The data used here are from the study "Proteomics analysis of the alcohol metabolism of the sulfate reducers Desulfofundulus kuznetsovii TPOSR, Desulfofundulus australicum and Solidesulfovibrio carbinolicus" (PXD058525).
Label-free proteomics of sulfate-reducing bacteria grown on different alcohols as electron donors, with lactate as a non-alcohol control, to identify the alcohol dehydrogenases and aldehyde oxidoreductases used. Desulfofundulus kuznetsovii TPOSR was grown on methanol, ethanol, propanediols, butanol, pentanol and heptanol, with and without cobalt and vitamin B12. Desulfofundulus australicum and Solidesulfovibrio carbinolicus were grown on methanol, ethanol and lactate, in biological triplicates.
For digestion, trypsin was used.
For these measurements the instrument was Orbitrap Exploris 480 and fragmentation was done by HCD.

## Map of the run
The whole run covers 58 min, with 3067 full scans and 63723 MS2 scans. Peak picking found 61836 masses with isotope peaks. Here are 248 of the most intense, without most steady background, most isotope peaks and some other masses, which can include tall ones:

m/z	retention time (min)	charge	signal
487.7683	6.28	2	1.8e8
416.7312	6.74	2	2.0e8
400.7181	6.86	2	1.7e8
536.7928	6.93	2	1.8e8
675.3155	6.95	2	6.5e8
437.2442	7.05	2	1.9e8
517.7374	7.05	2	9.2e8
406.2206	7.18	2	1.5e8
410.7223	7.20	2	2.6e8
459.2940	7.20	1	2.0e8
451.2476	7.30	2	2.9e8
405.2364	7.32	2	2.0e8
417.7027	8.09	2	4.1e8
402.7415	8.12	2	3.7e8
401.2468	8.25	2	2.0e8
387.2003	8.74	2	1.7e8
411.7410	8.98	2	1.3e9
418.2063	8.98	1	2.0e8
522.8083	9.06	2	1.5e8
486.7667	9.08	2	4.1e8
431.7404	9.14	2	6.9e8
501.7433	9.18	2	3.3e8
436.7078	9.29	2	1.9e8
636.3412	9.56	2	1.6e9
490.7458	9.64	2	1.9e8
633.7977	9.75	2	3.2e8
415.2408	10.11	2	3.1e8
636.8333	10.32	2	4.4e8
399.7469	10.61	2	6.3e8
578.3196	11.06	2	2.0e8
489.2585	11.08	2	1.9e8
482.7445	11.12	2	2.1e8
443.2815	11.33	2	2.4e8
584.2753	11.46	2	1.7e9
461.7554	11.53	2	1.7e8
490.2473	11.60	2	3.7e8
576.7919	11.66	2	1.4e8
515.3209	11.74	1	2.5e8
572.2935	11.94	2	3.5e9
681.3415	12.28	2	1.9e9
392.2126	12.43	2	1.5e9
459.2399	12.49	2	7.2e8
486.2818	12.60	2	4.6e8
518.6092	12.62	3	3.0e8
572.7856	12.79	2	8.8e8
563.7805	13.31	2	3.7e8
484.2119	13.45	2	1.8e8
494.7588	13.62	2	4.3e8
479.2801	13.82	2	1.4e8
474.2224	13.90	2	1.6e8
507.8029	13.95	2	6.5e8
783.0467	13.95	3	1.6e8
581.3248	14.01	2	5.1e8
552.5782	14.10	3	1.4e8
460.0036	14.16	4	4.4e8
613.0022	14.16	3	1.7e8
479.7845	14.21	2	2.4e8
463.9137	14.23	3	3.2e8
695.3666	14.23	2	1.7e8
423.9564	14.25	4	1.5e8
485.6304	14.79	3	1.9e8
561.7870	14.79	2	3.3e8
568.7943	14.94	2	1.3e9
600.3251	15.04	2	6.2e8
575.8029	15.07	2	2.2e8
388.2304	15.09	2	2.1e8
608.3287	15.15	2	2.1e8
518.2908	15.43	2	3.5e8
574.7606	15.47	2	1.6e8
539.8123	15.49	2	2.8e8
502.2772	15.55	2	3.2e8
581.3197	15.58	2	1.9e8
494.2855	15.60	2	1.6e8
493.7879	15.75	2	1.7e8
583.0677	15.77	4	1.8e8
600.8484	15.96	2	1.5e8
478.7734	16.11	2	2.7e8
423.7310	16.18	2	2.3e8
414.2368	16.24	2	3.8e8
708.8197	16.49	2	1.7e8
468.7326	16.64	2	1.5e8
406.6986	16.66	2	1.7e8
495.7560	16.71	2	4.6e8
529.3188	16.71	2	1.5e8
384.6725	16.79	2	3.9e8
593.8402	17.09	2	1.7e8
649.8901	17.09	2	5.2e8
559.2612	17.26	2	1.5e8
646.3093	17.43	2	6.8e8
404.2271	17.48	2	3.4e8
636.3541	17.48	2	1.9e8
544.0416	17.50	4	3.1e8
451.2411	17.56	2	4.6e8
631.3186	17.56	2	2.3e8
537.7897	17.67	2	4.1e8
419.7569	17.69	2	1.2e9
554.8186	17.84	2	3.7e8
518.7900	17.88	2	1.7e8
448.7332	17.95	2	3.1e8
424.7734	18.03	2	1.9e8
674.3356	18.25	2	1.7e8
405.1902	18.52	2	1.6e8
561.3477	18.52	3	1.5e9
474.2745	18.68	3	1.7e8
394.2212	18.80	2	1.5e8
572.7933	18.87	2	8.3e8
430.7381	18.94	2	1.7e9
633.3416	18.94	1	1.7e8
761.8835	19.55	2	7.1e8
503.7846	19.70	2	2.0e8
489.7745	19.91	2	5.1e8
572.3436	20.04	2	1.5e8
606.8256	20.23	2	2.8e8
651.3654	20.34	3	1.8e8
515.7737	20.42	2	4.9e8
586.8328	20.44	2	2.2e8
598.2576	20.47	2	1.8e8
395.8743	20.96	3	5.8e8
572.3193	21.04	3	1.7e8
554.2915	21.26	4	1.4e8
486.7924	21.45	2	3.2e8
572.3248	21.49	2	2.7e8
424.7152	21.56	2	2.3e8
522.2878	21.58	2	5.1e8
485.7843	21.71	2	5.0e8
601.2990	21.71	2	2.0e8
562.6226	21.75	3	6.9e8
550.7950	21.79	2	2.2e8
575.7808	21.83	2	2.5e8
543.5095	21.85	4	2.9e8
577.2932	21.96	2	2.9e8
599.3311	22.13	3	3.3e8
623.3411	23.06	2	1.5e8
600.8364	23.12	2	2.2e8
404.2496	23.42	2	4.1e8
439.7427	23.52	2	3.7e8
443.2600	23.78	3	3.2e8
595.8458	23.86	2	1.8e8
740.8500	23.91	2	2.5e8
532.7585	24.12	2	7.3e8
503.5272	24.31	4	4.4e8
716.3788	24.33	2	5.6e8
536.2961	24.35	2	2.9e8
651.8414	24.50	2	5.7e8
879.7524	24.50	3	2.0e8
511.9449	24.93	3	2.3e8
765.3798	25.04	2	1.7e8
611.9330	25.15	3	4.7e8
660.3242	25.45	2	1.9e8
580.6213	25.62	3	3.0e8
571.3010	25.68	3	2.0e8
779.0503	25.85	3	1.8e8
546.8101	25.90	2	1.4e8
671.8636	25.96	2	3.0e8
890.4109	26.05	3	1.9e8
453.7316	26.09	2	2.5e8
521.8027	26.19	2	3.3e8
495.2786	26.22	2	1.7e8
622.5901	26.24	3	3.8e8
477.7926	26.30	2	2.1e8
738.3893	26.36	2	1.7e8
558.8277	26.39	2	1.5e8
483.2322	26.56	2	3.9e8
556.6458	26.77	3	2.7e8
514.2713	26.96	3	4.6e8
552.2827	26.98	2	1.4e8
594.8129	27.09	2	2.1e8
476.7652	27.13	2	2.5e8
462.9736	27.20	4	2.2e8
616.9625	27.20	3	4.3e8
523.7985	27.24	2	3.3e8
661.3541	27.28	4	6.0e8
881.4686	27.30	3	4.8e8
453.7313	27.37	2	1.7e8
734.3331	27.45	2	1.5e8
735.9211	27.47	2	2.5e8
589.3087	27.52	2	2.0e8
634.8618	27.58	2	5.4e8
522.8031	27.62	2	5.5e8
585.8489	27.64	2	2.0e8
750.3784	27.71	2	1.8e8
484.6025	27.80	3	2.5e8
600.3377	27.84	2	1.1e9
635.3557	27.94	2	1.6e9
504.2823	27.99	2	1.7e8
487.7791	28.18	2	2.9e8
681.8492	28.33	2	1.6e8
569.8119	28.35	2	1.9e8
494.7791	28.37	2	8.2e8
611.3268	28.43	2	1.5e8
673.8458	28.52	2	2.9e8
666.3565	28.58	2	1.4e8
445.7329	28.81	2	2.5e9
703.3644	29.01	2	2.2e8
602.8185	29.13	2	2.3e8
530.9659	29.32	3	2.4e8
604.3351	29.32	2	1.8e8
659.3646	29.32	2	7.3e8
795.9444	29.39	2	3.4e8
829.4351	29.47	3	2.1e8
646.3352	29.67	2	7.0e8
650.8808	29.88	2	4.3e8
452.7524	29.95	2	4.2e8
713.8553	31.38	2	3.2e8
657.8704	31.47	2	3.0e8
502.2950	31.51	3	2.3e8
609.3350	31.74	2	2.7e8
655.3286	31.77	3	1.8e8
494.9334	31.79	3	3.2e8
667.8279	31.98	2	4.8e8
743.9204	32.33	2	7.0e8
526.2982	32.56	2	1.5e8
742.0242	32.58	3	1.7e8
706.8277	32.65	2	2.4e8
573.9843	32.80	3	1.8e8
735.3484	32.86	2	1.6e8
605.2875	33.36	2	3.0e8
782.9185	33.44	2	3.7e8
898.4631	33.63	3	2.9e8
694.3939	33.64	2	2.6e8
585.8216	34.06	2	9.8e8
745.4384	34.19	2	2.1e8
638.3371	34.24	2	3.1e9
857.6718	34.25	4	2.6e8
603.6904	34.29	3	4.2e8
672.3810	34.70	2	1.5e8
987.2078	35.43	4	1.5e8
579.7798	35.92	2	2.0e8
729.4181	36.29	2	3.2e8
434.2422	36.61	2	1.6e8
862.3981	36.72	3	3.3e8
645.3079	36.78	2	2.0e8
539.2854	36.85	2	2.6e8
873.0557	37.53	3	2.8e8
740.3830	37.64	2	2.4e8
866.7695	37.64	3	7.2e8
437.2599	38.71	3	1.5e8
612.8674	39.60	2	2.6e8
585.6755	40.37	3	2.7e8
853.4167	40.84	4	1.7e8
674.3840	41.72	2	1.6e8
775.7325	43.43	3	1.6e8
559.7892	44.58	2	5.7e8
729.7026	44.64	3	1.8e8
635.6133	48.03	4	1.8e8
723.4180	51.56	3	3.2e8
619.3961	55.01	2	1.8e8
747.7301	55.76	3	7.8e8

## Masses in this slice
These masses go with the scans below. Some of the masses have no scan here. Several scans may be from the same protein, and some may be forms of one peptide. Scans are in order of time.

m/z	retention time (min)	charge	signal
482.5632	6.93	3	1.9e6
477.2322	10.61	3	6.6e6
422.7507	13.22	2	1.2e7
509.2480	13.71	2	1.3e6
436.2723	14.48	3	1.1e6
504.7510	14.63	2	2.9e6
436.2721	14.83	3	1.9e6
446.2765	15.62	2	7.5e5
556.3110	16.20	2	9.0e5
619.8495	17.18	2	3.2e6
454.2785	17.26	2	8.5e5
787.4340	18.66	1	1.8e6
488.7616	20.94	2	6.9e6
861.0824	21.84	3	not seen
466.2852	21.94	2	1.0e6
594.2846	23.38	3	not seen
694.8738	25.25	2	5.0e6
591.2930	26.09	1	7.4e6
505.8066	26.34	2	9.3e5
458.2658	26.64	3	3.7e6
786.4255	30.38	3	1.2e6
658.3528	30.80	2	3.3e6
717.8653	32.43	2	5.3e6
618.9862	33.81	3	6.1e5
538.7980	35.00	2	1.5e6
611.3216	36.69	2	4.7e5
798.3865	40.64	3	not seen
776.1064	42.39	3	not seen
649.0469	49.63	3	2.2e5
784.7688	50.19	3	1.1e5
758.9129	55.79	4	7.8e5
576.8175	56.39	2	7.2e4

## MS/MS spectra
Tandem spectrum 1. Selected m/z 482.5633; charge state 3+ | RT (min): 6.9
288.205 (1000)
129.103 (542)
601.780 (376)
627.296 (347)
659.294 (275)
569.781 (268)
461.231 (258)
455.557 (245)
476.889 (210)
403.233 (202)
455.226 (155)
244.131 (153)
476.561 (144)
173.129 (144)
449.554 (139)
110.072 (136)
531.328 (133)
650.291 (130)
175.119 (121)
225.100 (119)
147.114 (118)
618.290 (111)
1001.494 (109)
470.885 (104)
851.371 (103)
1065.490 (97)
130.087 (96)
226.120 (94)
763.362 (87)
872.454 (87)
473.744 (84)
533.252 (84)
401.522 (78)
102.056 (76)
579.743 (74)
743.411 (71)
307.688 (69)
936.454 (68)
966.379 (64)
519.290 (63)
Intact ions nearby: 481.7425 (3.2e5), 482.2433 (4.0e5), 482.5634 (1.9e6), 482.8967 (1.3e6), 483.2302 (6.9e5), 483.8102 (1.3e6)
ID: KN(+0.98)HEEEM(+15.99)KDLR
Confidence: confident, 99%
Protein: Keratin, type I cytoskeletal 10 (KRT10, P13645, Homo sapiens) (or a close relative), a common contaminant
Assignments: 175.119 is y1 | 288.205 is y2 | 403.233 is y3 | 531.328 is y4 | 936.454 is y7 | 1065.490 is y8 | 533.252 is y8^2 | 601.780 is y9^2 | 401.522 is y9^3 | 659.294 is y10^2 | 244.131 is b2 | 579.743 is b9^2 | 743.411 is y6-CH4SO | 872.454 is y7-CH4SO | 1001.494 is y8-CH4SO | 569.781 is y9-CH4SO^2 | 627.296 is y10-CH4SO^2 | 650.291 is y10-H2O^2 | 226.120 is b2-H2O | 461.231 is precursor-CH4SO^3 | 476.561 is precursor-H2O^3 | 476.889 is precursor-NH3^3 | 102.056 is imm E | 110.072 is imm H

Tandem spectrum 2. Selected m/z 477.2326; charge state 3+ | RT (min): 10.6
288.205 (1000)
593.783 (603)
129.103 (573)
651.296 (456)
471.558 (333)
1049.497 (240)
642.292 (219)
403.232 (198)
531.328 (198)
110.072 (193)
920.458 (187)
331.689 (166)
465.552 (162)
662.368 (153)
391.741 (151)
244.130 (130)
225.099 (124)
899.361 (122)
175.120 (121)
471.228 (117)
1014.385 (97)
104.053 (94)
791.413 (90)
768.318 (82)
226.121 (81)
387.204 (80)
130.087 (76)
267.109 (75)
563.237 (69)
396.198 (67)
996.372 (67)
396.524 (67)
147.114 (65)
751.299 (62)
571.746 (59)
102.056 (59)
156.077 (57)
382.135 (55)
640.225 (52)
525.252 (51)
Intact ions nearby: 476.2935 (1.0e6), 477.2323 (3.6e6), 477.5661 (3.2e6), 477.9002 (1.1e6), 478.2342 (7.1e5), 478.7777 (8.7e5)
Against scan 1, the neutral mass is about 15.99 Da lighter. The peaks in common include that scan's b2, y1, y2, y3 and y4. Shifted by that mass, divided by the ion's charge: that scan's b9^2 to 571.746, y7 to 920.458, y8 to 1049.497, y8^2 to 525.252, y9^2 to 593.783.
ID: KN(+0.98)HEEEMKDLR
Confidence: confident, 99%
Protein: Keratin, type I cytoskeletal 10 (KRT10, P13645, Homo sapiens) (or a close relative), a common contaminant
Assignments: 175.120 is y1 | 288.205 is y2 | 403.232 is y3 | 531.328 is y4 | 662.368 is y5 | 331.689 is y5^2 | 791.413 is y6 | 920.458 is y7 | 1049.497 is y8 | 525.252 is y8^2 | 593.783 is y9^2 | 651.296 is y10^2 | 244.130 is b2 | 768.318 is b6 | 899.361 is b7 | 571.746 is b9^2 | 387.204 is y6-H2O^2 | 642.292 is y10-H2O^2 | 226.121 is b2-H2O | 751.299 is b6-NH3 | 563.237 is b9-NH3^2 | 471.228 is precursor-H2O^3 | 471.558 is precursor-NH3^3 | 267.109 is int(HE) | 382.135 is int(N(+0.98)HE) | 102.056 is imm E | 104.053 is imm M | 110.072 is imm H

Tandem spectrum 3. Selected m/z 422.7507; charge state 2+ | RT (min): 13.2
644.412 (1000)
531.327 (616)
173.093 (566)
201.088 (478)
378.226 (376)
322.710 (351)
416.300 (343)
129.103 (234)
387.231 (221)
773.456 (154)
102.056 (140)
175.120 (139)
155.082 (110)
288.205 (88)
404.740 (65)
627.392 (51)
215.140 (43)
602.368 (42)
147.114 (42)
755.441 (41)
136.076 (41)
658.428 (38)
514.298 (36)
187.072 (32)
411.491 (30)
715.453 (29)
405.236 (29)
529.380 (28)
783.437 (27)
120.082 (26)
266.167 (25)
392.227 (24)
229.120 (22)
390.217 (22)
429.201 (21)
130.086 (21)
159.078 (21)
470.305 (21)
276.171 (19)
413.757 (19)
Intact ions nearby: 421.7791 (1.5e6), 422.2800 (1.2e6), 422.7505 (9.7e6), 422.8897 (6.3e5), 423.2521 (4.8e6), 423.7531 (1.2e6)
ID: AELDKLR
Confidence: probable, 95%
Protein: 3',5'-cyclic-nucleotide phosphodiesterase (C3Y92_06905, A0A4P6HZW7, Solidesulfovibrio carbinolicus)
Assignments: 175.120 is y1 | 288.205 is y2 | 416.300 is y3 | 531.327 is y4 | 266.167 is y4^2 | 644.412 is y5 | 322.710 is y5^2 | 773.456 is y6 | 387.231 is y6^2 | 201.088 is b2 | 429.201 is b4 | 514.298 is y4-NH3 | 627.392 is y5-NH3 | 755.441 is y6-H2O | 378.226 is y6-H2O^2 | 173.093 is a2 | 229.120 is int(LD) | 102.056 is imm E

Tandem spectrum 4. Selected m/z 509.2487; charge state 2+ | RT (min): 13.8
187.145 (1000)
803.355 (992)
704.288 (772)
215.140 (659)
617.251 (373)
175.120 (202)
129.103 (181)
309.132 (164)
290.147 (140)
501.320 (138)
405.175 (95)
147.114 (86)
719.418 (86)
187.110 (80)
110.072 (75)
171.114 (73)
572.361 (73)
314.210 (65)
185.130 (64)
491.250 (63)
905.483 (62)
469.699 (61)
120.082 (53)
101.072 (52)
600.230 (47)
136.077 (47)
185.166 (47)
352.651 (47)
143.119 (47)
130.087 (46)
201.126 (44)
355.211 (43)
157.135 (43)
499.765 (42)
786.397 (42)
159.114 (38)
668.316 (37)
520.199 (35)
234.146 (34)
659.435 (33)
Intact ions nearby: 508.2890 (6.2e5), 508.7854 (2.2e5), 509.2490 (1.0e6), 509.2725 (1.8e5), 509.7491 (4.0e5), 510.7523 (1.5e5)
ID: TLVSPDDDR
Confidence: confident, 99%
Protein: NAD(P)/FAD-dependent oxidoreductase (C3Y92_04505, A0A4P6HHE8, Solidesulfovibrio carbinolicus)
Assignments: 175.120 is y1 | 290.147 is y2 | 405.175 is y3 | 520.199 is y4 | 617.251 is y5 | 309.132 is y5^2 | 704.288 is y6 | 352.651 is y6^2 | 803.355 is y7 | 215.140 is b2 | 314.210 is b3 | 600.230 is y5-NH3 | 187.145 is a2 | 159.114 is int(VS-CO) | 187.110 is int(VS)

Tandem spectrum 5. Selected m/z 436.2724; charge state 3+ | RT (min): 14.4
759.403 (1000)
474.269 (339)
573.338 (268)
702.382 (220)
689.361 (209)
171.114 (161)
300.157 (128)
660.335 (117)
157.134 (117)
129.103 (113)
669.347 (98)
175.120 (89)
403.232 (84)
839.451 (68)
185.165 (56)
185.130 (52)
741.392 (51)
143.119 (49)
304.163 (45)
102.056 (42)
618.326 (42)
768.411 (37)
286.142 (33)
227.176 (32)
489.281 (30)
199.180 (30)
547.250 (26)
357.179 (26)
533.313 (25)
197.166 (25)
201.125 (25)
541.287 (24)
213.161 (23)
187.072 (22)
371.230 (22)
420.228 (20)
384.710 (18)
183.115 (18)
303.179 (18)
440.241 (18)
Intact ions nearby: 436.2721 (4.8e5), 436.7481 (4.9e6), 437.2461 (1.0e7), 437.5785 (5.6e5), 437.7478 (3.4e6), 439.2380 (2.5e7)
ID: KILIAVGATHQR
Confidence: probable, 90%
Protein: NAD(P)/FAD-dependent oxidoreductase (C3Y92_04505, A0A4P6HHE8, Solidesulfovibrio carbinolicus)
Assignments: 175.120 is y1 | 303.179 is y2 | 440.241 is y3 | 541.287 is y4 | 669.347 is y6 | 768.411 is y7 | 384.710 is y7^2 | 839.451 is y8 | 420.228 is y8^2 | 533.313 is y10^2

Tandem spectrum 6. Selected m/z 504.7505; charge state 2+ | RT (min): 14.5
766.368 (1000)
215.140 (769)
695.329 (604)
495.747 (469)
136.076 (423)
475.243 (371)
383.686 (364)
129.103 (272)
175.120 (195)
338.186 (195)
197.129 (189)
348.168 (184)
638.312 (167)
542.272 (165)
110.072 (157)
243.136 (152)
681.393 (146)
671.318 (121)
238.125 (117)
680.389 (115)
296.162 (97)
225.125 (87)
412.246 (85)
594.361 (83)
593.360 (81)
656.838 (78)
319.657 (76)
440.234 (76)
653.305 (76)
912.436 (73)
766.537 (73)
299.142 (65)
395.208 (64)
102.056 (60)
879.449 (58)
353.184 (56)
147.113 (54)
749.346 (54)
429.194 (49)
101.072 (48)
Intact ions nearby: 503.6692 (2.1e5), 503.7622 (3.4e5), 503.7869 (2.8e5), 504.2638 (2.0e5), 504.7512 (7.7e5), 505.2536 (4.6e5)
ID: ELAGYHYR
Confidence: confident, 99%
Protein: 3',5'-cyclic-nucleotide phosphodiesterase (C3Y92_06905, A0A4P6HZW7, Solidesulfovibrio carbinolicus)
Assignments: 175.120 is y1 | 338.186 is y2 | 475.243 is y3 | 638.312 is y4 | 319.657 is y4^2 | 695.329 is y5 | 348.168 is y5^2 | 766.368 is y6 | 383.686 is y6^2 | 879.449 is y7 | 440.234 is y7^2 | 243.136 is b2 | 671.318 is b6 | 749.346 is y6-NH3 | 225.125 is b2-H2O | 296.162 is b3-H2O | 353.184 is b4-H2O | 653.305 is b6-H2O | 102.056 is a1 | 215.140 is a2 | 495.747 is precursor-H2O^2 | 110.072 is imm H | 136.076 is imm Y

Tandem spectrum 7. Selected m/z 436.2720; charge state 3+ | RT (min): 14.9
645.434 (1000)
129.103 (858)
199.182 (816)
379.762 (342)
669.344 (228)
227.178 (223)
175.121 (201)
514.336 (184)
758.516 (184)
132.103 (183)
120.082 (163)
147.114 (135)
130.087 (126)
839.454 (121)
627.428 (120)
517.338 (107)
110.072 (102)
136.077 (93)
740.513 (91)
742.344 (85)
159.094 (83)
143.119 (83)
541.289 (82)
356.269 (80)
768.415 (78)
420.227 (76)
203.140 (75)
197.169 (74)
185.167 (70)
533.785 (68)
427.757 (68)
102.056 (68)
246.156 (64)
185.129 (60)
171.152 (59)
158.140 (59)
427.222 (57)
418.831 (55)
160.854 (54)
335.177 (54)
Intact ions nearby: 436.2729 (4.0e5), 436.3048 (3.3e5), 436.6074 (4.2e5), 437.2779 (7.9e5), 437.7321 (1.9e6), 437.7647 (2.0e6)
The same precursor as scan 5 and at about the same time. Shared peaks include that scan's y1, y4, y6, y7, y8 and y8^2.
ID: KILIAVGATHQR
Confidence: probable, 90%
Protein: NAD(P)/FAD-dependent oxidoreductase (C3Y92_04505, A0A4P6HHE8, Solidesulfovibrio carbinolicus)
Assignments: 175.121 is y1 | 541.289 is y4 | 669.344 is y6 | 335.177 is y6^2 | 768.415 is y7 | 839.454 is y8 | 420.227 is y8^2 | 110.072 is imm H

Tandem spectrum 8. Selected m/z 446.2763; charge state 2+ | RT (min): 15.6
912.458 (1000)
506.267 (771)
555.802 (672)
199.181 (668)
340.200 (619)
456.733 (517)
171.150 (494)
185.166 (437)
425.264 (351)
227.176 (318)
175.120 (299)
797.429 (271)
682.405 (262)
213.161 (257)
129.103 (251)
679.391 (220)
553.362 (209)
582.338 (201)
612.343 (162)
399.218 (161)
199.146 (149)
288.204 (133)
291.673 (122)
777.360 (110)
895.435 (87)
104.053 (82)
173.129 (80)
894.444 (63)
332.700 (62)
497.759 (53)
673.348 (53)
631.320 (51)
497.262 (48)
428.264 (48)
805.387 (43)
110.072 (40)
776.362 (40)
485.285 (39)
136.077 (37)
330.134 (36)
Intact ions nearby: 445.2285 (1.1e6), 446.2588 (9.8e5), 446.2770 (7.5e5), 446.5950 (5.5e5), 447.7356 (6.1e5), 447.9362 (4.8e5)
ID: IVPPGPGVR
Confidence: probable, 90%
Protein: Lauroyl acyltransferase (C3Y92_18880, A0A4P6HSS1, Solidesulfovibrio carbinolicus)
Assignments: 175.120 is y1 | 428.264 is y4 | 485.285 is y5 | 582.338 is y6 | 291.673 is y6^2 | 679.391 is y7 | 340.200 is y7^2 | 213.161 is b2 | 185.166 is a2
Probable co-eluting peptide: ILVVDDEKHIR/3 at m/z 446.26, with 227.176 is b2 | 288.204 is y2 | 425.264 is y3 | 553.362 is y4 | 682.405 is y5 | 797.429 is y6 | 912.458 is y7

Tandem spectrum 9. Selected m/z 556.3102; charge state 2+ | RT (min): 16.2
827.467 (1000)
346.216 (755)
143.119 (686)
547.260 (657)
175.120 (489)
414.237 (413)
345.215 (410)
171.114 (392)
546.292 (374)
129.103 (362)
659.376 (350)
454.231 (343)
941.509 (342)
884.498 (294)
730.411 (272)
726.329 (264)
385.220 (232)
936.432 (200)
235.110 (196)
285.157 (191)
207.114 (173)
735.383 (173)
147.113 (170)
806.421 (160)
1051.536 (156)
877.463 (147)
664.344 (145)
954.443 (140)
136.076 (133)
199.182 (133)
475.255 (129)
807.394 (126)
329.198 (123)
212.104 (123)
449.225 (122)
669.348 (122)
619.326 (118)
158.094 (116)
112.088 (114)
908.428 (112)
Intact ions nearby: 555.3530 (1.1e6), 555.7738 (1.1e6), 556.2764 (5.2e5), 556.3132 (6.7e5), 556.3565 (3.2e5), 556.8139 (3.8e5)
ID: AVNPALAEAGAK
Confidence: confident, 99%
Protein: Lauroyl acyltransferase (C3Y92_18880, A0A4P6HSS1, Solidesulfovibrio carbinolicus)
Assignments: 147.113 is y1 | 475.255 is y5 | 546.292 is y6 | 659.376 is y7 | 730.411 is y8 | 827.467 is y9 | 414.237 is y9^2 | 941.509 is y10 | 171.114 is b2 | 285.157 is b3 | 129.103 is y1-H2O | 143.119 is a2
Probable co-eluting peptide: RLDAYMGER/2 at m/z 555.77, with 175.120 is y1 | 385.220 is b3 | 619.326 is b5 | 726.329 is y6 | 936.432 is b8 | 954.443 is y8

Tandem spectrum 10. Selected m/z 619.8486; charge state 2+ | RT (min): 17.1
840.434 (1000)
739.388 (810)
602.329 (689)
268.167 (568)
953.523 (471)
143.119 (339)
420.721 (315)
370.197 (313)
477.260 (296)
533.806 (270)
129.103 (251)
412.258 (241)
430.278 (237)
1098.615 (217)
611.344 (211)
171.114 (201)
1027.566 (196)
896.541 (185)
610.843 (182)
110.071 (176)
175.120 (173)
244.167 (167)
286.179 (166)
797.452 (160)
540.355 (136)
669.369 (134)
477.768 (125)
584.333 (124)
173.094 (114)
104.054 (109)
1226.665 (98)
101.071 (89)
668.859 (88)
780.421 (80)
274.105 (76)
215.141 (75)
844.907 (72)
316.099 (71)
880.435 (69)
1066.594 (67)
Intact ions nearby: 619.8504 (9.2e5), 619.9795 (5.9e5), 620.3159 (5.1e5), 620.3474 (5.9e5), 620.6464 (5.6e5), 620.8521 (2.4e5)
ID: ATILTHGDAALR
Confidence: confident, 99%
Protein: NAD(P)/FAD-dependent oxidoreductase (C3Y92_04505, A0A4P6HHE8, Solidesulfovibrio carbinolicus)
Assignments: 175.120 is y1 | 430.278 is y4 | 602.329 is y6 | 739.388 is y7 | 370.197 is y7^2 | 840.434 is y8 | 420.721 is y8^2 | 953.523 is y9 | 477.260 is y9^2 | 1066.594 is y10 | 533.806 is y10^2 | 584.333 is y11^2 | 173.094 is b2 | 286.179 is b3 | 268.167 is b3-H2O | 610.843 is precursor-H2O^2 | 611.344 is precursor-NH3^2 | 215.141 is int(TI) | 110.071 is imm H

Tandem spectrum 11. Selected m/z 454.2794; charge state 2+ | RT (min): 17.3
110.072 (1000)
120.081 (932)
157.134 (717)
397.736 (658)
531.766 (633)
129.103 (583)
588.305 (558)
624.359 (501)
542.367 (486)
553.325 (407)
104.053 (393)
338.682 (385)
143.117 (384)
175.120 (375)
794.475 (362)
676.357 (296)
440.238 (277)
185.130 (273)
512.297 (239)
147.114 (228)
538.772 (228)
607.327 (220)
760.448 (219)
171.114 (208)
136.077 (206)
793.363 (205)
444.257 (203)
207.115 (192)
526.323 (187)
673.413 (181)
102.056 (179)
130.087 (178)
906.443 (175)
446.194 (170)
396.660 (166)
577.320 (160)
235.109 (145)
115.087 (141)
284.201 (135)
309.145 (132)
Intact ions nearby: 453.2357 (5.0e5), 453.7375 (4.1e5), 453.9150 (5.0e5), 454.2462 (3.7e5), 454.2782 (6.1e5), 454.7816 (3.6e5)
ID: LGLALAHGR
Confidence: confident, 99%
Protein: Lauroyl acyltransferase (C3Y92_18880, A0A4P6HSS1, Solidesulfovibrio carbinolicus)
Assignments: 175.120 is y1 | 440.238 is y4 | 553.325 is y5 | 624.359 is y6 | 794.475 is y8 | 397.736 is y8^2 | 171.114 is b2 | 284.201 is b3 | 607.327 is y6-NH3 | 143.117 is a2 | 110.072 is imm H

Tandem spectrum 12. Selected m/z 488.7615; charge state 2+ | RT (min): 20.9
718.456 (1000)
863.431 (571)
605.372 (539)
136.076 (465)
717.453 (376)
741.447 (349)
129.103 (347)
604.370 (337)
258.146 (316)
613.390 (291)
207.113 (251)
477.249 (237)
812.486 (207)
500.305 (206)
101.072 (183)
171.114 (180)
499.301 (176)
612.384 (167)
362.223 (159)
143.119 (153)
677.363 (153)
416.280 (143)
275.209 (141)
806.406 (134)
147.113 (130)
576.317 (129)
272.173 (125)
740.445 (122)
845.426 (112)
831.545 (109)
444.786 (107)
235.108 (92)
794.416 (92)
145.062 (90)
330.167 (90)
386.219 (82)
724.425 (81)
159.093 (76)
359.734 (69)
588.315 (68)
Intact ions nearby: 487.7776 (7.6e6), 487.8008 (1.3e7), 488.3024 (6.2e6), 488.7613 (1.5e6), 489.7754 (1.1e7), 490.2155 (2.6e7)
ID: LGETVGWSK
Confidence: confident, 99%
Protein: NAD(P)/FAD-dependent oxidoreductase (C3Y92_04505, A0A4P6HHE8, Solidesulfovibrio carbinolicus)
Assignments: 147.113 is y1 | 477.249 is y4 | 576.317 is y5 | 677.363 is y6 | 806.406 is y7 | 863.431 is y8 | 171.114 is b2 | 129.103 is y1-H2O | 845.426 is y8-H2O | 143.119 is a2 | 258.146 is int(TVG) | 330.167 is int(ETV) | 159.093 is imm W
Probable co-eluting peptide: YAQLLNPR/2 at m/z 487.78, with 235.108 is b2 | 272.173 is y2 | 386.219 is y3 | 499.301 is y4 | 612.384 is y5 | 740.445 is y6

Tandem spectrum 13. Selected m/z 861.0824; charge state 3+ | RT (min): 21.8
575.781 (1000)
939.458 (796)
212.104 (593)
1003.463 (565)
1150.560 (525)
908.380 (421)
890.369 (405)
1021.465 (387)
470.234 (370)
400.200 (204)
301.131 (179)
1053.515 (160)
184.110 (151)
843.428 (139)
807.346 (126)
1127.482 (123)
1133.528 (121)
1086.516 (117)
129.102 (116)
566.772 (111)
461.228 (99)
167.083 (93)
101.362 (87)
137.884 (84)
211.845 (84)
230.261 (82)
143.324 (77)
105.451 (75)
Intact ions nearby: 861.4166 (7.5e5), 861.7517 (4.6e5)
ID: unknown

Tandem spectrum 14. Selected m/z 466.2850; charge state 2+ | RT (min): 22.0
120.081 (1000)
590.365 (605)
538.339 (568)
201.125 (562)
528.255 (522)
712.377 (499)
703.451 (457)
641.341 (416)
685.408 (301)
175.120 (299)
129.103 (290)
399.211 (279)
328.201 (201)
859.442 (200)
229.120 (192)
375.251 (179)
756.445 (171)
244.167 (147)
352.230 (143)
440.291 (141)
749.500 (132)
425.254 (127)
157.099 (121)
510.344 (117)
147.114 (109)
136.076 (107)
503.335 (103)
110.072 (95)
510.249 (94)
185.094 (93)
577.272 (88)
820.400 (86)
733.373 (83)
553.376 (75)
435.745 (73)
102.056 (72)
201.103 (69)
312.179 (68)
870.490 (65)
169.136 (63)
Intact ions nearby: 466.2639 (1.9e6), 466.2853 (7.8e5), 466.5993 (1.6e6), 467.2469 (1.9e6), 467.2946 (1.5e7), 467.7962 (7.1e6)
ID: DIISSLKR
Confidence: probable, 95%
Protein: YitT family protein (C3Y92_14150, A0A4P6HM94, Solidesulfovibrio carbinolicus)
Assignments: 175.120 is y1 | 503.335 is y4 | 590.365 is y5 | 703.451 is y6 | 352.230 is y6^2 | 229.120 is b2 | 201.125 is a2
Probable co-eluting peptide: KGAAPLFALESHR/3 at m/z 466.26, with 312.179 is y2 | 328.201 is b4 | 399.211 is y3 | 425.254 is b5 | 528.255 is y4 | 538.339 is b6 | 641.341 is y5 | 685.408 is b7 | 712.377 is y6 | 756.445 is b8 | 859.442 is y7

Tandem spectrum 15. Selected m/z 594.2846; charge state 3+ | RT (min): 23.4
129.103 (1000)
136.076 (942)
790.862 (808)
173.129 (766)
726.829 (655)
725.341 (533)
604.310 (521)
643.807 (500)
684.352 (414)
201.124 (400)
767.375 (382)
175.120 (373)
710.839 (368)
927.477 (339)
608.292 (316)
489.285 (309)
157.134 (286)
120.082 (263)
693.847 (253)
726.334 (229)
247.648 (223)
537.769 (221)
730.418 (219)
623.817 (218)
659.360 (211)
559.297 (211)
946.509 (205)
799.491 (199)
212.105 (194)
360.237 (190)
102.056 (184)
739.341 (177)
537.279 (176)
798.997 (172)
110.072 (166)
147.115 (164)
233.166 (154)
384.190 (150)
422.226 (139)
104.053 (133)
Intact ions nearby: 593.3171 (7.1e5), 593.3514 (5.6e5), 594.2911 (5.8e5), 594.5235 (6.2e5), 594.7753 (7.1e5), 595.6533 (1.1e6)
ID: SIMYAGEGEPFMHRR
Confidence: probable, 90%
Protein: Radical SAM protein (C3Y92_20320, A0A4P6I664, Solidesulfovibrio carbinolicus)
Assignments: 175.120 is y1 | 422.226 is y6^2 | 608.292 is y10^2 | 643.807 is y11^2 | 725.341 is y12^2 | 790.862 is y13^2 | 201.124 is b2 | 173.129 is a2 | 102.056 is imm E | 104.053 is imm M | 110.072 is imm H | 120.082 is imm F | 136.076 is imm Y

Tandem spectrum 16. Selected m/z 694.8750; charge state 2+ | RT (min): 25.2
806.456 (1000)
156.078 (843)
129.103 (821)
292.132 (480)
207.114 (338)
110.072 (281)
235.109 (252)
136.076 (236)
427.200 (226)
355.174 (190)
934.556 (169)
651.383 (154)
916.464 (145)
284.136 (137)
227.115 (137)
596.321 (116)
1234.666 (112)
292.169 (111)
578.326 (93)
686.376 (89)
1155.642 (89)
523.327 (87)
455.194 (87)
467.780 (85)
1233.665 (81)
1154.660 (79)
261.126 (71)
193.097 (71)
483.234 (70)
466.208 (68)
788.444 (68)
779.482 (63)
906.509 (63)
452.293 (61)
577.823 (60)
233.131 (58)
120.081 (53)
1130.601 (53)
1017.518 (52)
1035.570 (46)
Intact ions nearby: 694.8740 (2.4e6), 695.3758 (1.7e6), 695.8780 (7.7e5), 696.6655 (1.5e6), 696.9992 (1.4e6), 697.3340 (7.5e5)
ID: SFGYKPLLQAGAH
Confidence: confident, 99%
Protein: Cytochrome C (C3Y92_00815, A0A4P6HFZ0, Solidesulfovibrio carbinolicus)
Assignments: 156.078 is y1 | 227.115 is y2 | 284.136 is y3 | 355.174 is y4 | 483.234 is y5 | 596.321 is y6 | 806.456 is y8 | 934.556 is y9 | 467.780 is y9^2 | 577.823 is y11^2 | 235.109 is b2 | 292.132 is b3 | 455.194 is b4 | 906.509 is b8 | 1233.665 is b12 | 466.208 is y5-NH3 | 207.114 is a2 | 427.200 is a4 | 292.169 is int(YK) | 523.327 is int(PLLQA) | 110.072 is imm H | 120.081 is imm F | 136.076 is imm Y | 1234.666 is b12 isotope

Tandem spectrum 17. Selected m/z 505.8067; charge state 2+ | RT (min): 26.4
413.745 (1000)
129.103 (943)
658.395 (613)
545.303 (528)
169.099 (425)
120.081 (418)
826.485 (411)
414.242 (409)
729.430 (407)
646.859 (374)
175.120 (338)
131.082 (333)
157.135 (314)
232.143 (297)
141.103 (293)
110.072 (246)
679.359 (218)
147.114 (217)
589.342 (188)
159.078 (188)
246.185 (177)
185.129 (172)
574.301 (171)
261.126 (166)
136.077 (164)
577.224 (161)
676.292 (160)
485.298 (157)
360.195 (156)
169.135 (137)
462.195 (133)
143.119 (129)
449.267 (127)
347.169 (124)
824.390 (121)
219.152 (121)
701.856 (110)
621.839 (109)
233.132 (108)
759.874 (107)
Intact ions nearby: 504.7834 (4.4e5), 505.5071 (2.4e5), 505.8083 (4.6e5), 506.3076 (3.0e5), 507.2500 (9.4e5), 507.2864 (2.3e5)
ID: LAPALGELAR
Confidence: confident, 98%
Protein: Glycosyl transferase family 1 (C3Y92_11835, A0A4V0YQY0, Solidesulfovibrio carbinolicus)
Assignments: 175.120 is y1 | 545.303 is y5 | 658.395 is y6 | 729.430 is y7 | 826.485 is y8 | 413.745 is y8^2 | 449.267 is y9^2 | 185.129 is b2 | 157.135 is a2

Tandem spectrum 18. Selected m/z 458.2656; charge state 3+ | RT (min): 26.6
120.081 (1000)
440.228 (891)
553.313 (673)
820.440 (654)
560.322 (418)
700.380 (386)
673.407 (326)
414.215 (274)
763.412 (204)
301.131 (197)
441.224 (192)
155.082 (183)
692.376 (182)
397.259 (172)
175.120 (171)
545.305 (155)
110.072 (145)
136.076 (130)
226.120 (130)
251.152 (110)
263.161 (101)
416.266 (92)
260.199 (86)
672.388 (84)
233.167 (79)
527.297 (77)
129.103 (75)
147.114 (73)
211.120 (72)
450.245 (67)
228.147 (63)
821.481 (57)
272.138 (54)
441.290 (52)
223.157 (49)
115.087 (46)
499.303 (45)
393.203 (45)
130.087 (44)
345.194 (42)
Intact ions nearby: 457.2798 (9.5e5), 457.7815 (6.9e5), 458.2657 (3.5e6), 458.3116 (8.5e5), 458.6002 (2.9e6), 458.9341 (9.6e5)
ID: ARPDIFIYHLK
Confidence: confident, 99%
Protein: 3',5'-cyclic-nucleotide phosphodiesterase (C3Y92_06905, A0A4P6HZW7, Solidesulfovibrio carbinolicus)
Assignments: 147.114 is y1 | 260.199 is y2 | 397.259 is y3 | 560.322 is y4 | 673.407 is y5 | 228.147 is b2 | 440.228 is b4 | 553.313 is b5 | 700.380 is b6 | 129.103 is y1-H2O | 130.087 is y1-NH3 | 211.120 is b2-NH3 | 672.388 is a6 | 223.157 is int(HL-CO) | 251.152 is int(HL) | 301.131 is int(YH) | 414.215 is int(IYH) | 527.297 is int(IYHL) | 110.072 is imm H | 120.081 is imm F | 136.076 is imm Y

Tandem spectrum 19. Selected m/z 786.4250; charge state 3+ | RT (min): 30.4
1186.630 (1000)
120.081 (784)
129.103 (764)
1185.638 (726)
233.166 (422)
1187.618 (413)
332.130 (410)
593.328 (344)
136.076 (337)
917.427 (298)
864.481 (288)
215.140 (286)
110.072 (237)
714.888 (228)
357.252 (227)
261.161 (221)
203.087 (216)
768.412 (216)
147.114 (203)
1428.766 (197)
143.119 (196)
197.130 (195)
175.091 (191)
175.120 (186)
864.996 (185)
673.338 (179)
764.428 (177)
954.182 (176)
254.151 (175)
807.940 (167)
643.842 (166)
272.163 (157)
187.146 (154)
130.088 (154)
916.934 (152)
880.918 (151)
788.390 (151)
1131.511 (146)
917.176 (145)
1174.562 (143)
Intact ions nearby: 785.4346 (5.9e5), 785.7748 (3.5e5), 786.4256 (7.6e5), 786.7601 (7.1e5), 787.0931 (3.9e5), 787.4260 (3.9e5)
ID: MAELNALSVAATPDQAKIDAVTK
Confidence: probable, 90%
Protein: Zinc resistance protein (C3Y92_19455, A0A4P6HPR8, Solidesulfovibrio carbinolicus)
Assignments: 147.114 is y1 | 1185.638 is y11 | 593.328 is y11^2 | 643.842 is y12^2 | 1428.766 is y14 | 714.888 is y14^2 | 764.428 is y15^2 | 807.940 is y16^2 | 864.481 is y17^2 | 203.087 is b2 | 332.130 is b3 | 129.103 is y1-H2O | 130.088 is y1-NH3 | 175.091 is a2 | 254.151 is int(ALS-H2O) | 272.163 is int(ALS)

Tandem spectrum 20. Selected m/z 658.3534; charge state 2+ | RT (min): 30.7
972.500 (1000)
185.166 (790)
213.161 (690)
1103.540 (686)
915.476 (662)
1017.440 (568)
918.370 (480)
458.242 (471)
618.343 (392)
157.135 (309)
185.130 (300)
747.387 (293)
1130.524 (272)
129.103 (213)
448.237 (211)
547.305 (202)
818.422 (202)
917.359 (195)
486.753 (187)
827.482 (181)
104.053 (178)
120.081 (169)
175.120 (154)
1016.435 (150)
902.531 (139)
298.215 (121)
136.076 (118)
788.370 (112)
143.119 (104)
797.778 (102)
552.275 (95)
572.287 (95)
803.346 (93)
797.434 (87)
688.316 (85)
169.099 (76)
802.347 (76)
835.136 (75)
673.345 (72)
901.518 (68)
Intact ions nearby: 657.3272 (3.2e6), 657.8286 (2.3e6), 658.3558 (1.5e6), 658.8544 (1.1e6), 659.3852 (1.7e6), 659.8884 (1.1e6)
ID: VLMGPAEAVAMAR
Confidence: confident, 99%
Protein: NAD(P)/FAD-dependent oxidoreductase (C3Y92_04505, A0A4P6HHE8, Solidesulfovibrio carbinolicus)
Assignments: 175.120 is y1 | 448.237 is y4 | 547.305 is y5 | 618.343 is y6 | 747.387 is y7 | 818.422 is y8 | 915.476 is y9 | 458.242 is y9^2 | 972.500 is y10 | 486.753 is y10^2 | 1103.540 is y11 | 552.275 is y11^2 | 213.161 is b2 | 185.166 is a2 | 169.099 is int(PA) | 104.053 is imm M
Probable co-eluting peptide: ALIVDDDFYSR/2 at m/z 657.33, with 185.130 is b2 | 298.215 is b3 | 572.287 is y4 | 802.347 is y6 | 1016.435 is y8

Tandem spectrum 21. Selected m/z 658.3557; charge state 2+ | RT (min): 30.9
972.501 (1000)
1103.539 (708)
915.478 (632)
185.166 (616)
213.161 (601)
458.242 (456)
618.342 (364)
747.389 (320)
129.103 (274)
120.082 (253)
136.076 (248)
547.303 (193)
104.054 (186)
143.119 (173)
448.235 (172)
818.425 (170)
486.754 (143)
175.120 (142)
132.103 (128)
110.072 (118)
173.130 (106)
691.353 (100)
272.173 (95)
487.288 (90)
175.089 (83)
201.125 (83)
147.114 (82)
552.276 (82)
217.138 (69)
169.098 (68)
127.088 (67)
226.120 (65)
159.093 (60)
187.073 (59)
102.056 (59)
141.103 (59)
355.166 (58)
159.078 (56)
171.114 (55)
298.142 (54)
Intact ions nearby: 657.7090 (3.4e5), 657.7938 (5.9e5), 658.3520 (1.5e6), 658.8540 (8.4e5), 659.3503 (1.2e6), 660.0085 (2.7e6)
The same precursor as scan 20 and at about the same time. Shared peaks include that scan's y7, y8, y9, y9^2, y10, y10^2, y11 and y11^2.
ID: VLMGPAEAVAMAR
Confidence: probable, 90%
Protein: NAD(P)/FAD-dependent oxidoreductase (C3Y92_04505, A0A4P6HHE8, Solidesulfovibrio carbinolicus)
Assignments: 175.120 is y1 | 448.235 is y4 | 547.303 is y5 | 618.342 is y6 | 747.389 is y7 | 818.425 is y8 | 915.478 is y9 | 458.242 is y9^2 | 972.501 is y10 | 486.754 is y10^2 | 1103.539 is y11 | 552.276 is y11^2 | 213.161 is b2 | 185.166 is a2 | 141.103 is int(PA-CO) | 143.119 is int(AV-CO) | 169.098 is int(PA) | 171.114 is int(AV) | 226.120 is int(GPA) | 298.142 is int(PAE) | 355.166 is int(GPAE) | 102.056 is imm E | 104.054 is imm M

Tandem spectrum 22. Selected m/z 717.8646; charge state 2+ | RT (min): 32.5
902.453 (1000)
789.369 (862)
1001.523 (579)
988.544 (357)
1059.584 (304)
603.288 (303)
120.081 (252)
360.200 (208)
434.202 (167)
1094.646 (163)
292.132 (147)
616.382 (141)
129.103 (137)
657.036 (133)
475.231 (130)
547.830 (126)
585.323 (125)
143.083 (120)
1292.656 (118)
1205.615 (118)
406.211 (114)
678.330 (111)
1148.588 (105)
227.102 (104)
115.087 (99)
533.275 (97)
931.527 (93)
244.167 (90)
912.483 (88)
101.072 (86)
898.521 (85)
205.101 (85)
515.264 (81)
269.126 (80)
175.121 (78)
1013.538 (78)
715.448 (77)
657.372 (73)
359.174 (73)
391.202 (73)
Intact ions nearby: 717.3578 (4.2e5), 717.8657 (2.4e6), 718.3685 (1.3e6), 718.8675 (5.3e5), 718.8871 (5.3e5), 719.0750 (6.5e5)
ID: AASGFVLWQDGGAR
Confidence: confident, 99%
Protein: 3',5'-cyclic-nucleotide phosphodiesterase (C3Y92_06905, A0A4P6HZW7, Solidesulfovibrio carbinolicus)
Assignments: 175.121 is y1 | 360.200 is y4 | 475.231 is y5 | 603.288 is y6 | 789.369 is y7 | 902.453 is y8 | 1001.523 is y9 | 1148.588 is y10 | 1205.615 is y11 | 1292.656 is y12 | 143.083 is b2 | 434.202 is b5 | 533.275 is b6 | 269.126 is b4-H2O | 515.264 is b6-H2O | 115.087 is a2 | 406.211 is a5 | 292.132 is int(SGF) | 391.202 is int(SGFV) | 101.072 is imm Q | 120.081 is imm F

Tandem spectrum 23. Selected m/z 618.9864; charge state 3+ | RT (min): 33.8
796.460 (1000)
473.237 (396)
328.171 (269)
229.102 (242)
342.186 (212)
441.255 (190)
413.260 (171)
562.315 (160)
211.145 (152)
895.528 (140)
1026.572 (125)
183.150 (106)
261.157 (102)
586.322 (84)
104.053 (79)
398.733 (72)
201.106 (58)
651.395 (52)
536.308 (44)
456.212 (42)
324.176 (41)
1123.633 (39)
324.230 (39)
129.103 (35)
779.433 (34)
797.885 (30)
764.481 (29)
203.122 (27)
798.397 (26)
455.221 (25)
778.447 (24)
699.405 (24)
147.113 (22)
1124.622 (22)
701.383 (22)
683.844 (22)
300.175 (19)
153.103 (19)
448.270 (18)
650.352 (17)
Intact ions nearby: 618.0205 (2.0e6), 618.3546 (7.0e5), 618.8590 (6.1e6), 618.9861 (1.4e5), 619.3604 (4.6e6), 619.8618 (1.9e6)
ID: unidentified
A peptide near this m/z would explain some peaks: LPMVPLLPDNK/2 at m/z 618.86, with 147.113 is y1 | 211.145 is b2 | 261.157 is y2 | 342.186 is b3 | 441.255 is b4 | 473.237 is y4 | 586.322 is y5 | 699.405 is y6 | 796.460 is y7 | 895.528 is y8 | 1026.572 is y9

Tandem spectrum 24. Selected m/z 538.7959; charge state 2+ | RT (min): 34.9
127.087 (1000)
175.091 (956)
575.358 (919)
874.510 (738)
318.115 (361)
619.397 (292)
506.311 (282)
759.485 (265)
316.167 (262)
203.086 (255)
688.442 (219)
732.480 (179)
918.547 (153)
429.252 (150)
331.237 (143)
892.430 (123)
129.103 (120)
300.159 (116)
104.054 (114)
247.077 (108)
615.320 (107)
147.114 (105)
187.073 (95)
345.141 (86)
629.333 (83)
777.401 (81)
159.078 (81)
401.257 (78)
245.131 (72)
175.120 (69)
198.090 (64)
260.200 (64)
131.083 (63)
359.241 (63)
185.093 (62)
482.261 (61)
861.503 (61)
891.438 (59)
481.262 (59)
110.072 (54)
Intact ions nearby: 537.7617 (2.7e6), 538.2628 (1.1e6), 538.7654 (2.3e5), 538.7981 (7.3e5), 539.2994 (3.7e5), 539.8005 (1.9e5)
ID: AMDALPFALK
Confidence: confident, 99%
Protein: 3',5'-cyclic-nucleotide phosphodiesterase (C3Y92_06905, A0A4P6HZW7, Solidesulfovibrio carbinolicus)
Assignments: 147.114 is y1 | 260.200 is y2 | 331.237 is y3 | 575.358 is y5 | 688.442 is y6 | 759.485 is y7 | 874.510 is y8 | 203.086 is b2 | 318.115 is b3 | 129.103 is y1-H2O | 429.252 is y8-NH3^2 | 175.091 is a2 | 159.078 is int(DA-CO) | 187.073 is int(DA) | 245.131 is int(PF) | 247.077 is int(MD) | 300.159 is int(DAL) | 316.167 is int(PFA) | 104.054 is imm M

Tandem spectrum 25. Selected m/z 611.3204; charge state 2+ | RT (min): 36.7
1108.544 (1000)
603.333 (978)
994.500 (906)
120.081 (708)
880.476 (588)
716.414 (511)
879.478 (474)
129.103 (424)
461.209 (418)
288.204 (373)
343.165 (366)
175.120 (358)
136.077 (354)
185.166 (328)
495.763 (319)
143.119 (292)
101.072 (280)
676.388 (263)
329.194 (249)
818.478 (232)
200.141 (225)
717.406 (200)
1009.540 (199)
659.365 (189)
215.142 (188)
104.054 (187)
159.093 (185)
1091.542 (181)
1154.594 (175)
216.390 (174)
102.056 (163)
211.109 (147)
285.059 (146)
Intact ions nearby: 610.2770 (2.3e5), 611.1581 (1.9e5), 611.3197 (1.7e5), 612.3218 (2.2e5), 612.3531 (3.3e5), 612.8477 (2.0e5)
ID: INDYLWELR
Confidence: confident, 99%
Protein: Radical SAM protein (C3Y92_20320, A0A4P6I664, Solidesulfovibrio carbinolicus)
Assignments: 175.120 is y1 | 288.204 is y2 | 603.333 is y4 | 716.414 is y5 | 879.478 is y6 | 994.500 is y7 | 1108.544 is y8 | 343.165 is b3 | 1091.542 is y8-NH3 | 211.109 is b2-NH3 | 200.141 is a2 | 102.056 is imm E | 136.077 is imm Y | 159.093 is imm W

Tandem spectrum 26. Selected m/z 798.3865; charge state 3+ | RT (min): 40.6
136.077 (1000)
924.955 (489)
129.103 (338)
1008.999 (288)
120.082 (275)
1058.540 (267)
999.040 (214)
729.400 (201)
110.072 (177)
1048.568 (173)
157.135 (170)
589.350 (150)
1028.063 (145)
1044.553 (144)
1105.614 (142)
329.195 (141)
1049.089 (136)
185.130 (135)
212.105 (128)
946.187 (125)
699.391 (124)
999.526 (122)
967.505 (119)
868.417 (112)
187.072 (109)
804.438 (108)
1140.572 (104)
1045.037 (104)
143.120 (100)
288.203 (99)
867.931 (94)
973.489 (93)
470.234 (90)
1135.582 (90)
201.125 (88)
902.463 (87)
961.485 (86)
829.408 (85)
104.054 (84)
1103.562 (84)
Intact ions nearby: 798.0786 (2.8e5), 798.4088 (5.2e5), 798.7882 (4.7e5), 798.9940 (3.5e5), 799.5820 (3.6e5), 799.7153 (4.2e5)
ID: no confident match

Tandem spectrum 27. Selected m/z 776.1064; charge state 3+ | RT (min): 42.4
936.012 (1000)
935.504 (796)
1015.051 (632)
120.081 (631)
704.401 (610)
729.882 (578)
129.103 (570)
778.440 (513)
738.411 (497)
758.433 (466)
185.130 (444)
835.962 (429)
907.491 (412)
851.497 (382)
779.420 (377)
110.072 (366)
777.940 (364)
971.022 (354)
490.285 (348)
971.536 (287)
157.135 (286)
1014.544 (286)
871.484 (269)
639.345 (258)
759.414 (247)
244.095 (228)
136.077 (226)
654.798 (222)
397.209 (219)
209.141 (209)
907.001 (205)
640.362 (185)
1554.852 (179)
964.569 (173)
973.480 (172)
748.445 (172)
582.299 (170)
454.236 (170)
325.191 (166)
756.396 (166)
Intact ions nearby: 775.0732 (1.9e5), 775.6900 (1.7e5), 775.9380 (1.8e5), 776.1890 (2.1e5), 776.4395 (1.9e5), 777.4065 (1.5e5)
ID: LALSAGAALVPGFLEPGRDAPFR at M+1
Confidence: confident, 99%
Protein: Lauroyl acyltransferase (C3Y92_18880, A0A4P6HSS1, Solidesulfovibrio carbinolicus)
Assignments: 490.285 is y4 | 729.882 is y13^2 | 779.420 is y14^2 | 835.962 is y15^2 | 871.484 is y16^2 | 907.001 is y17^2 | 935.504 is y18^2 | 971.022 is y19^2 | 1014.544 is y20^2 | 185.130 is b2 | 157.135 is a2 | 397.209 is int(LEPG) | 120.081 is imm F | 936.012 is y18^2 isotope | 1015.051 is y20^2 isotope

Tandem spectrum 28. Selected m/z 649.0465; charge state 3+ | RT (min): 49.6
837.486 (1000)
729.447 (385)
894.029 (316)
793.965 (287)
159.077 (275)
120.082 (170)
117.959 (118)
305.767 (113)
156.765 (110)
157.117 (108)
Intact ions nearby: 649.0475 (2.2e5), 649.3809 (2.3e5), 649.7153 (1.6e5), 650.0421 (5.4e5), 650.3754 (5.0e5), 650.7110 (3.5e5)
ID: SALSESLTAVISQTLLRR
Confidence: possible, 60%
Close rivals: anything else (possible, 40%)
Protein: Type IV pili twitching motility protein PilT (C3Y92_17080, A0A4P6HNN8, Solidesulfovibrio carbinolicus), if the peptide is right
Assignments: 729.447 is y13^2 | 793.965 is y14^2 | 837.486 is y15^2 | 894.029 is y16^2 | 159.077 is b2

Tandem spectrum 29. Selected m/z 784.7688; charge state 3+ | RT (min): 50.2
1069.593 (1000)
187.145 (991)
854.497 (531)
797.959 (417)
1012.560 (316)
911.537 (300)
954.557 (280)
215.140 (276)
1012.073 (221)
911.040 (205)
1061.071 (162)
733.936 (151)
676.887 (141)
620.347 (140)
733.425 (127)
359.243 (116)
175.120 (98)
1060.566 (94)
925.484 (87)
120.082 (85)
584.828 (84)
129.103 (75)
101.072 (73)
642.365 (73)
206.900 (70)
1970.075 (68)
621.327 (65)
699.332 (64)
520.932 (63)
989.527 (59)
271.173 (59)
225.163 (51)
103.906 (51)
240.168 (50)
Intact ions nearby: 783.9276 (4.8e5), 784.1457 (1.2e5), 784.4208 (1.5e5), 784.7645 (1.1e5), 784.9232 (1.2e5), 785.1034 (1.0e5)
ID: TLDDSLLELLAAGRIEPADALR
Confidence: confident, 99%
Protein: Type IV pili twitching motility protein PilT (C3Y92_17080, A0A4P6HNN8, Solidesulfovibrio carbinolicus)
Assignments: 175.120 is y1 | 359.243 is y3 | 642.365 is y6 | 584.828 is y11^2 | 620.347 is y12^2 | 676.887 is y13^2 | 733.425 is y14^2 | 797.959 is y15^2 | 854.497 is y16^2 | 911.040 is y17^2 | 954.557 is y18^2 | 1012.073 is y19^2 | 1069.593 is y20^2 | 215.140 is b2 | 1060.566 is y20-H2O^2 | 1061.071 is y20-NH3^2 | 187.145 is a2 | 911.537 is y17^2 isotope

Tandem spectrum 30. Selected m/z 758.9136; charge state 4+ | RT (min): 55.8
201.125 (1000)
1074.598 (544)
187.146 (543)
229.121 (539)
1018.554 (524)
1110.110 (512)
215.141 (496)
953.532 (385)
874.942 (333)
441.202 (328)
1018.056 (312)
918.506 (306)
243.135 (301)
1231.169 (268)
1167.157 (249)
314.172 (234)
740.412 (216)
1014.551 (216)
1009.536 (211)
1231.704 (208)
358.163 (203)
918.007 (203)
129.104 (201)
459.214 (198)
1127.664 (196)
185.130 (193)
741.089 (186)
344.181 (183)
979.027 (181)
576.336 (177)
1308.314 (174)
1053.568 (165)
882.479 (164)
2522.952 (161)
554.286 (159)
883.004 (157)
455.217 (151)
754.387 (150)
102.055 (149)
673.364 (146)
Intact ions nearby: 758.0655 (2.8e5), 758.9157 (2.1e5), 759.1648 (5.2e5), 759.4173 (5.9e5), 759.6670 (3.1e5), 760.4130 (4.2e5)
ID: DLETIELALEAAETGHLVLSTLHTVSAAK
Confidence: confident, 99%
Protein: Type IV pili twitching motility protein PilT (C3Y92_17080, A0A4P6HNN8, Solidesulfovibrio carbinolicus)
Assignments: 576.336 is y6 | 1014.551 is y10 | 1127.664 is y11 | 882.479 is y17^2 | 918.007 is y18^2 | 953.532 is y19^2 | 1018.056 is y20^2 | 1074.598 is y21^2 | 1110.110 is y22^2 | 740.412 is y22^3 | 1231.169 is y24^2 | 229.121 is b2 | 358.163 is b3 | 459.214 is b4 | 1053.568 is b20^2 | 129.104 is y1-H2O | 1009.536 is y20-NH3^2 | 441.202 is b4-H2O | 554.286 is b5-H2O | 201.125 is a2 | 185.130 is int(LA) | 187.146 is int(TI-CO) | 215.141 is int(TI) | 243.135 is int(LE) | 314.172 is int(ELA) | 344.181 is int(LET) | 102.055 is imm E | 918.506 is y18^2 isotope | 1018.554 is y20^2 isotope

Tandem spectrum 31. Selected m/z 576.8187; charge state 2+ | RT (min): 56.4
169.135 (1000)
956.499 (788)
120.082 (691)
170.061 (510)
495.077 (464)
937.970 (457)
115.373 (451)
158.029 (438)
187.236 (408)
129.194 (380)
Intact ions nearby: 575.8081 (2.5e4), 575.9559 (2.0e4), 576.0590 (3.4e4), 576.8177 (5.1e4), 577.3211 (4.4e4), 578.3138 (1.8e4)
ID: VPVPEINQEK
Confidence: possible, 40%
Close rivals: anything else (possible, 60%)
Protein: MinD superfamily P-loop ATPase, contains an inserted ferredoxin domain (SAMN02745218_01865, A0A1M5ADZ1, Desulfofundulus australicus), if the peptide is right
Assignments: 956.499 is y8 | 169.135 is a2

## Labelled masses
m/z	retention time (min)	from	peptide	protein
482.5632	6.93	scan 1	KN(+0.98)HEEEM(+15.99)KDLR	KRT10 of Homo sapiens (or a close relative), a contaminant
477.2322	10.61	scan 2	KN(+0.98)HEEEMKDLR	KRT10 of Homo sapiens (or a close relative), a contaminant
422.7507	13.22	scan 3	AELDKLR	3',5'-cyclic-nucleotide phosphodiesterase (A0A4P6HZW7)
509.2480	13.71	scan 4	TLVSPDDDR	NAD(P)/FAD-dependent oxidoreductase (A0A4P6HHE8)
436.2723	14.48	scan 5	KILIAVGATHQR	NAD(P)/FAD-dependent oxidoreductase (A0A4P6HHE8)
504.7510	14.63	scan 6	ELAGYHYR	3',5'-cyclic-nucleotide phosphodiesterase (A0A4P6HZW7)
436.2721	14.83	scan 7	KILIAVGATHQR	NAD(P)/FAD-dependent oxidoreductase (A0A4P6HHE8)
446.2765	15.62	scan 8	IVPPGPGVR	Lauroyl acyltransferase (A0A4P6HSS1)
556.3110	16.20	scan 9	AVNPALAEAGAK	Lauroyl acyltransferase (A0A4P6HSS1)
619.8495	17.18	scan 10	ATILTHGDAALR	NAD(P)/FAD-dependent oxidoreductase (A0A4P6HHE8)
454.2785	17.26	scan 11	LGLALAHGR	Lauroyl acyltransferase (A0A4P6HSS1)
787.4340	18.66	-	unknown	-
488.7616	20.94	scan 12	LGETVGWSK	NAD(P)/FAD-dependent oxidoreductase (A0A4P6HHE8)
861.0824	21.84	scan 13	unknown	-
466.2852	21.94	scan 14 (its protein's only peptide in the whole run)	DIISSLKR	YitT family protein (A0A4P6HM94) (rests on one peptide)
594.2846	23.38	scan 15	SIMYAGEGEPFMHRR	Radical SAM protein (A0A4P6I664)
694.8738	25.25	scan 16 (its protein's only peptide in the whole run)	SFGYKPLLQAGAH	Cytochrome C (A0A4P6HFZ0) (rests on one peptide)
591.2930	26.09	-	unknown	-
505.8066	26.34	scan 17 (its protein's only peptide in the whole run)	LAPALGELAR	Glycosyl transferase family 1 (A0A4V0YQY0) (rests on one peptide)
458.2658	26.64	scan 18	ARPDIFIYHLK	3',5'-cyclic-nucleotide phosphodiesterase (A0A4P6HZW7)
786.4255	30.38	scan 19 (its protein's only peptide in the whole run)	MAELNALSVAATPDQAKIDAVTK	Zinc resistance protein (A0A4P6HPR8) (rests on one peptide)
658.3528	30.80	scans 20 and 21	VLMGPAEAVAMAR	NAD(P)/FAD-dependent oxidoreductase (A0A4P6HHE8)
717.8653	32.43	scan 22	AASGFVLWQDGGAR	3',5'-cyclic-nucleotide phosphodiesterase (A0A4P6HZW7)
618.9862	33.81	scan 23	unknown	-
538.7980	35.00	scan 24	AMDALPFALK	3',5'-cyclic-nucleotide phosphodiesterase (A0A4P6HZW7)
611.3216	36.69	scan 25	INDYLWELR	Radical SAM protein (A0A4P6I664)
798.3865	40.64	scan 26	unknown	-
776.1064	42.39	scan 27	LALSAGAALVPGFLEPGRDAPFR at M+1	Lauroyl acyltransferase (A0A4P6HSS1)
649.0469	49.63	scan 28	SALSESLTAVISQTLLRR (uncertain)	Type IV pili twitching motility protein PilT (A0A4P6HNN8), if the peptide is right
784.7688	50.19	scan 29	TLDDSLLELLAAGRIEPADALR	Type IV pili twitching motility protein PilT (A0A4P6HNN8)
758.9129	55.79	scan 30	DLETIELALEAAETGHLVLSTLHTVSAAK	Type IV pili twitching motility protein PilT (A0A4P6HNN8)
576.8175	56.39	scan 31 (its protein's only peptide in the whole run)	VPVPEINQEK (only a guess)	MinD superfamily P-loop ATPase, contains an inserted ferredoxin domain (A0A1M5ADZ1), if the peptide is right (rests on one peptide)

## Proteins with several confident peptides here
- Scans 3, 6, 18, 22 and 24: 5 peptides of 3',5'-cyclic-nucleotide phosphodiesterase (C3Y92_06905, A0A4P6HZW7, Solidesulfovibrio carbinolicus). These scans cover residues 144-157, 174-183, 212-229 and 243-250 of its 260 residues.
- Scans 4, 5, 7, 10, 12, 20 and 21: 5 peptides of NAD(P)/FAD-dependent oxidoreductase (C3Y92_04505, A0A4P6HHE8, Solidesulfovibrio carbinolicus). These scans cover residues 53-65, 133-144, 192-203 and 378-395 of its 444 residues.
- Scans 8, 9, 11 and 27: 4 peptides of Lauroyl acyltransferase (C3Y92_18880, A0A4P6HSS1, Solidesulfovibrio carbinolicus). These scans cover residues 60-71, 111-119, 179-187 and 234-256 of its 306 residues.
- Scans 15 and 25: 2 peptides of Radical SAM protein (C3Y92_20320, A0A4P6I664, Solidesulfovibrio carbinolicus). These scans cover residues 80-94 and 340-348 of its 357 residues.
- Scans 29 and 30: 2 peptides of Type IV pili twitching motility protein PilT (C3Y92_17080, A0A4P6HNN8, Solidesulfovibrio carbinolicus). These scans cover residues 208-236 and 317-338 of its 357 residues. Scan 28 may belong here too.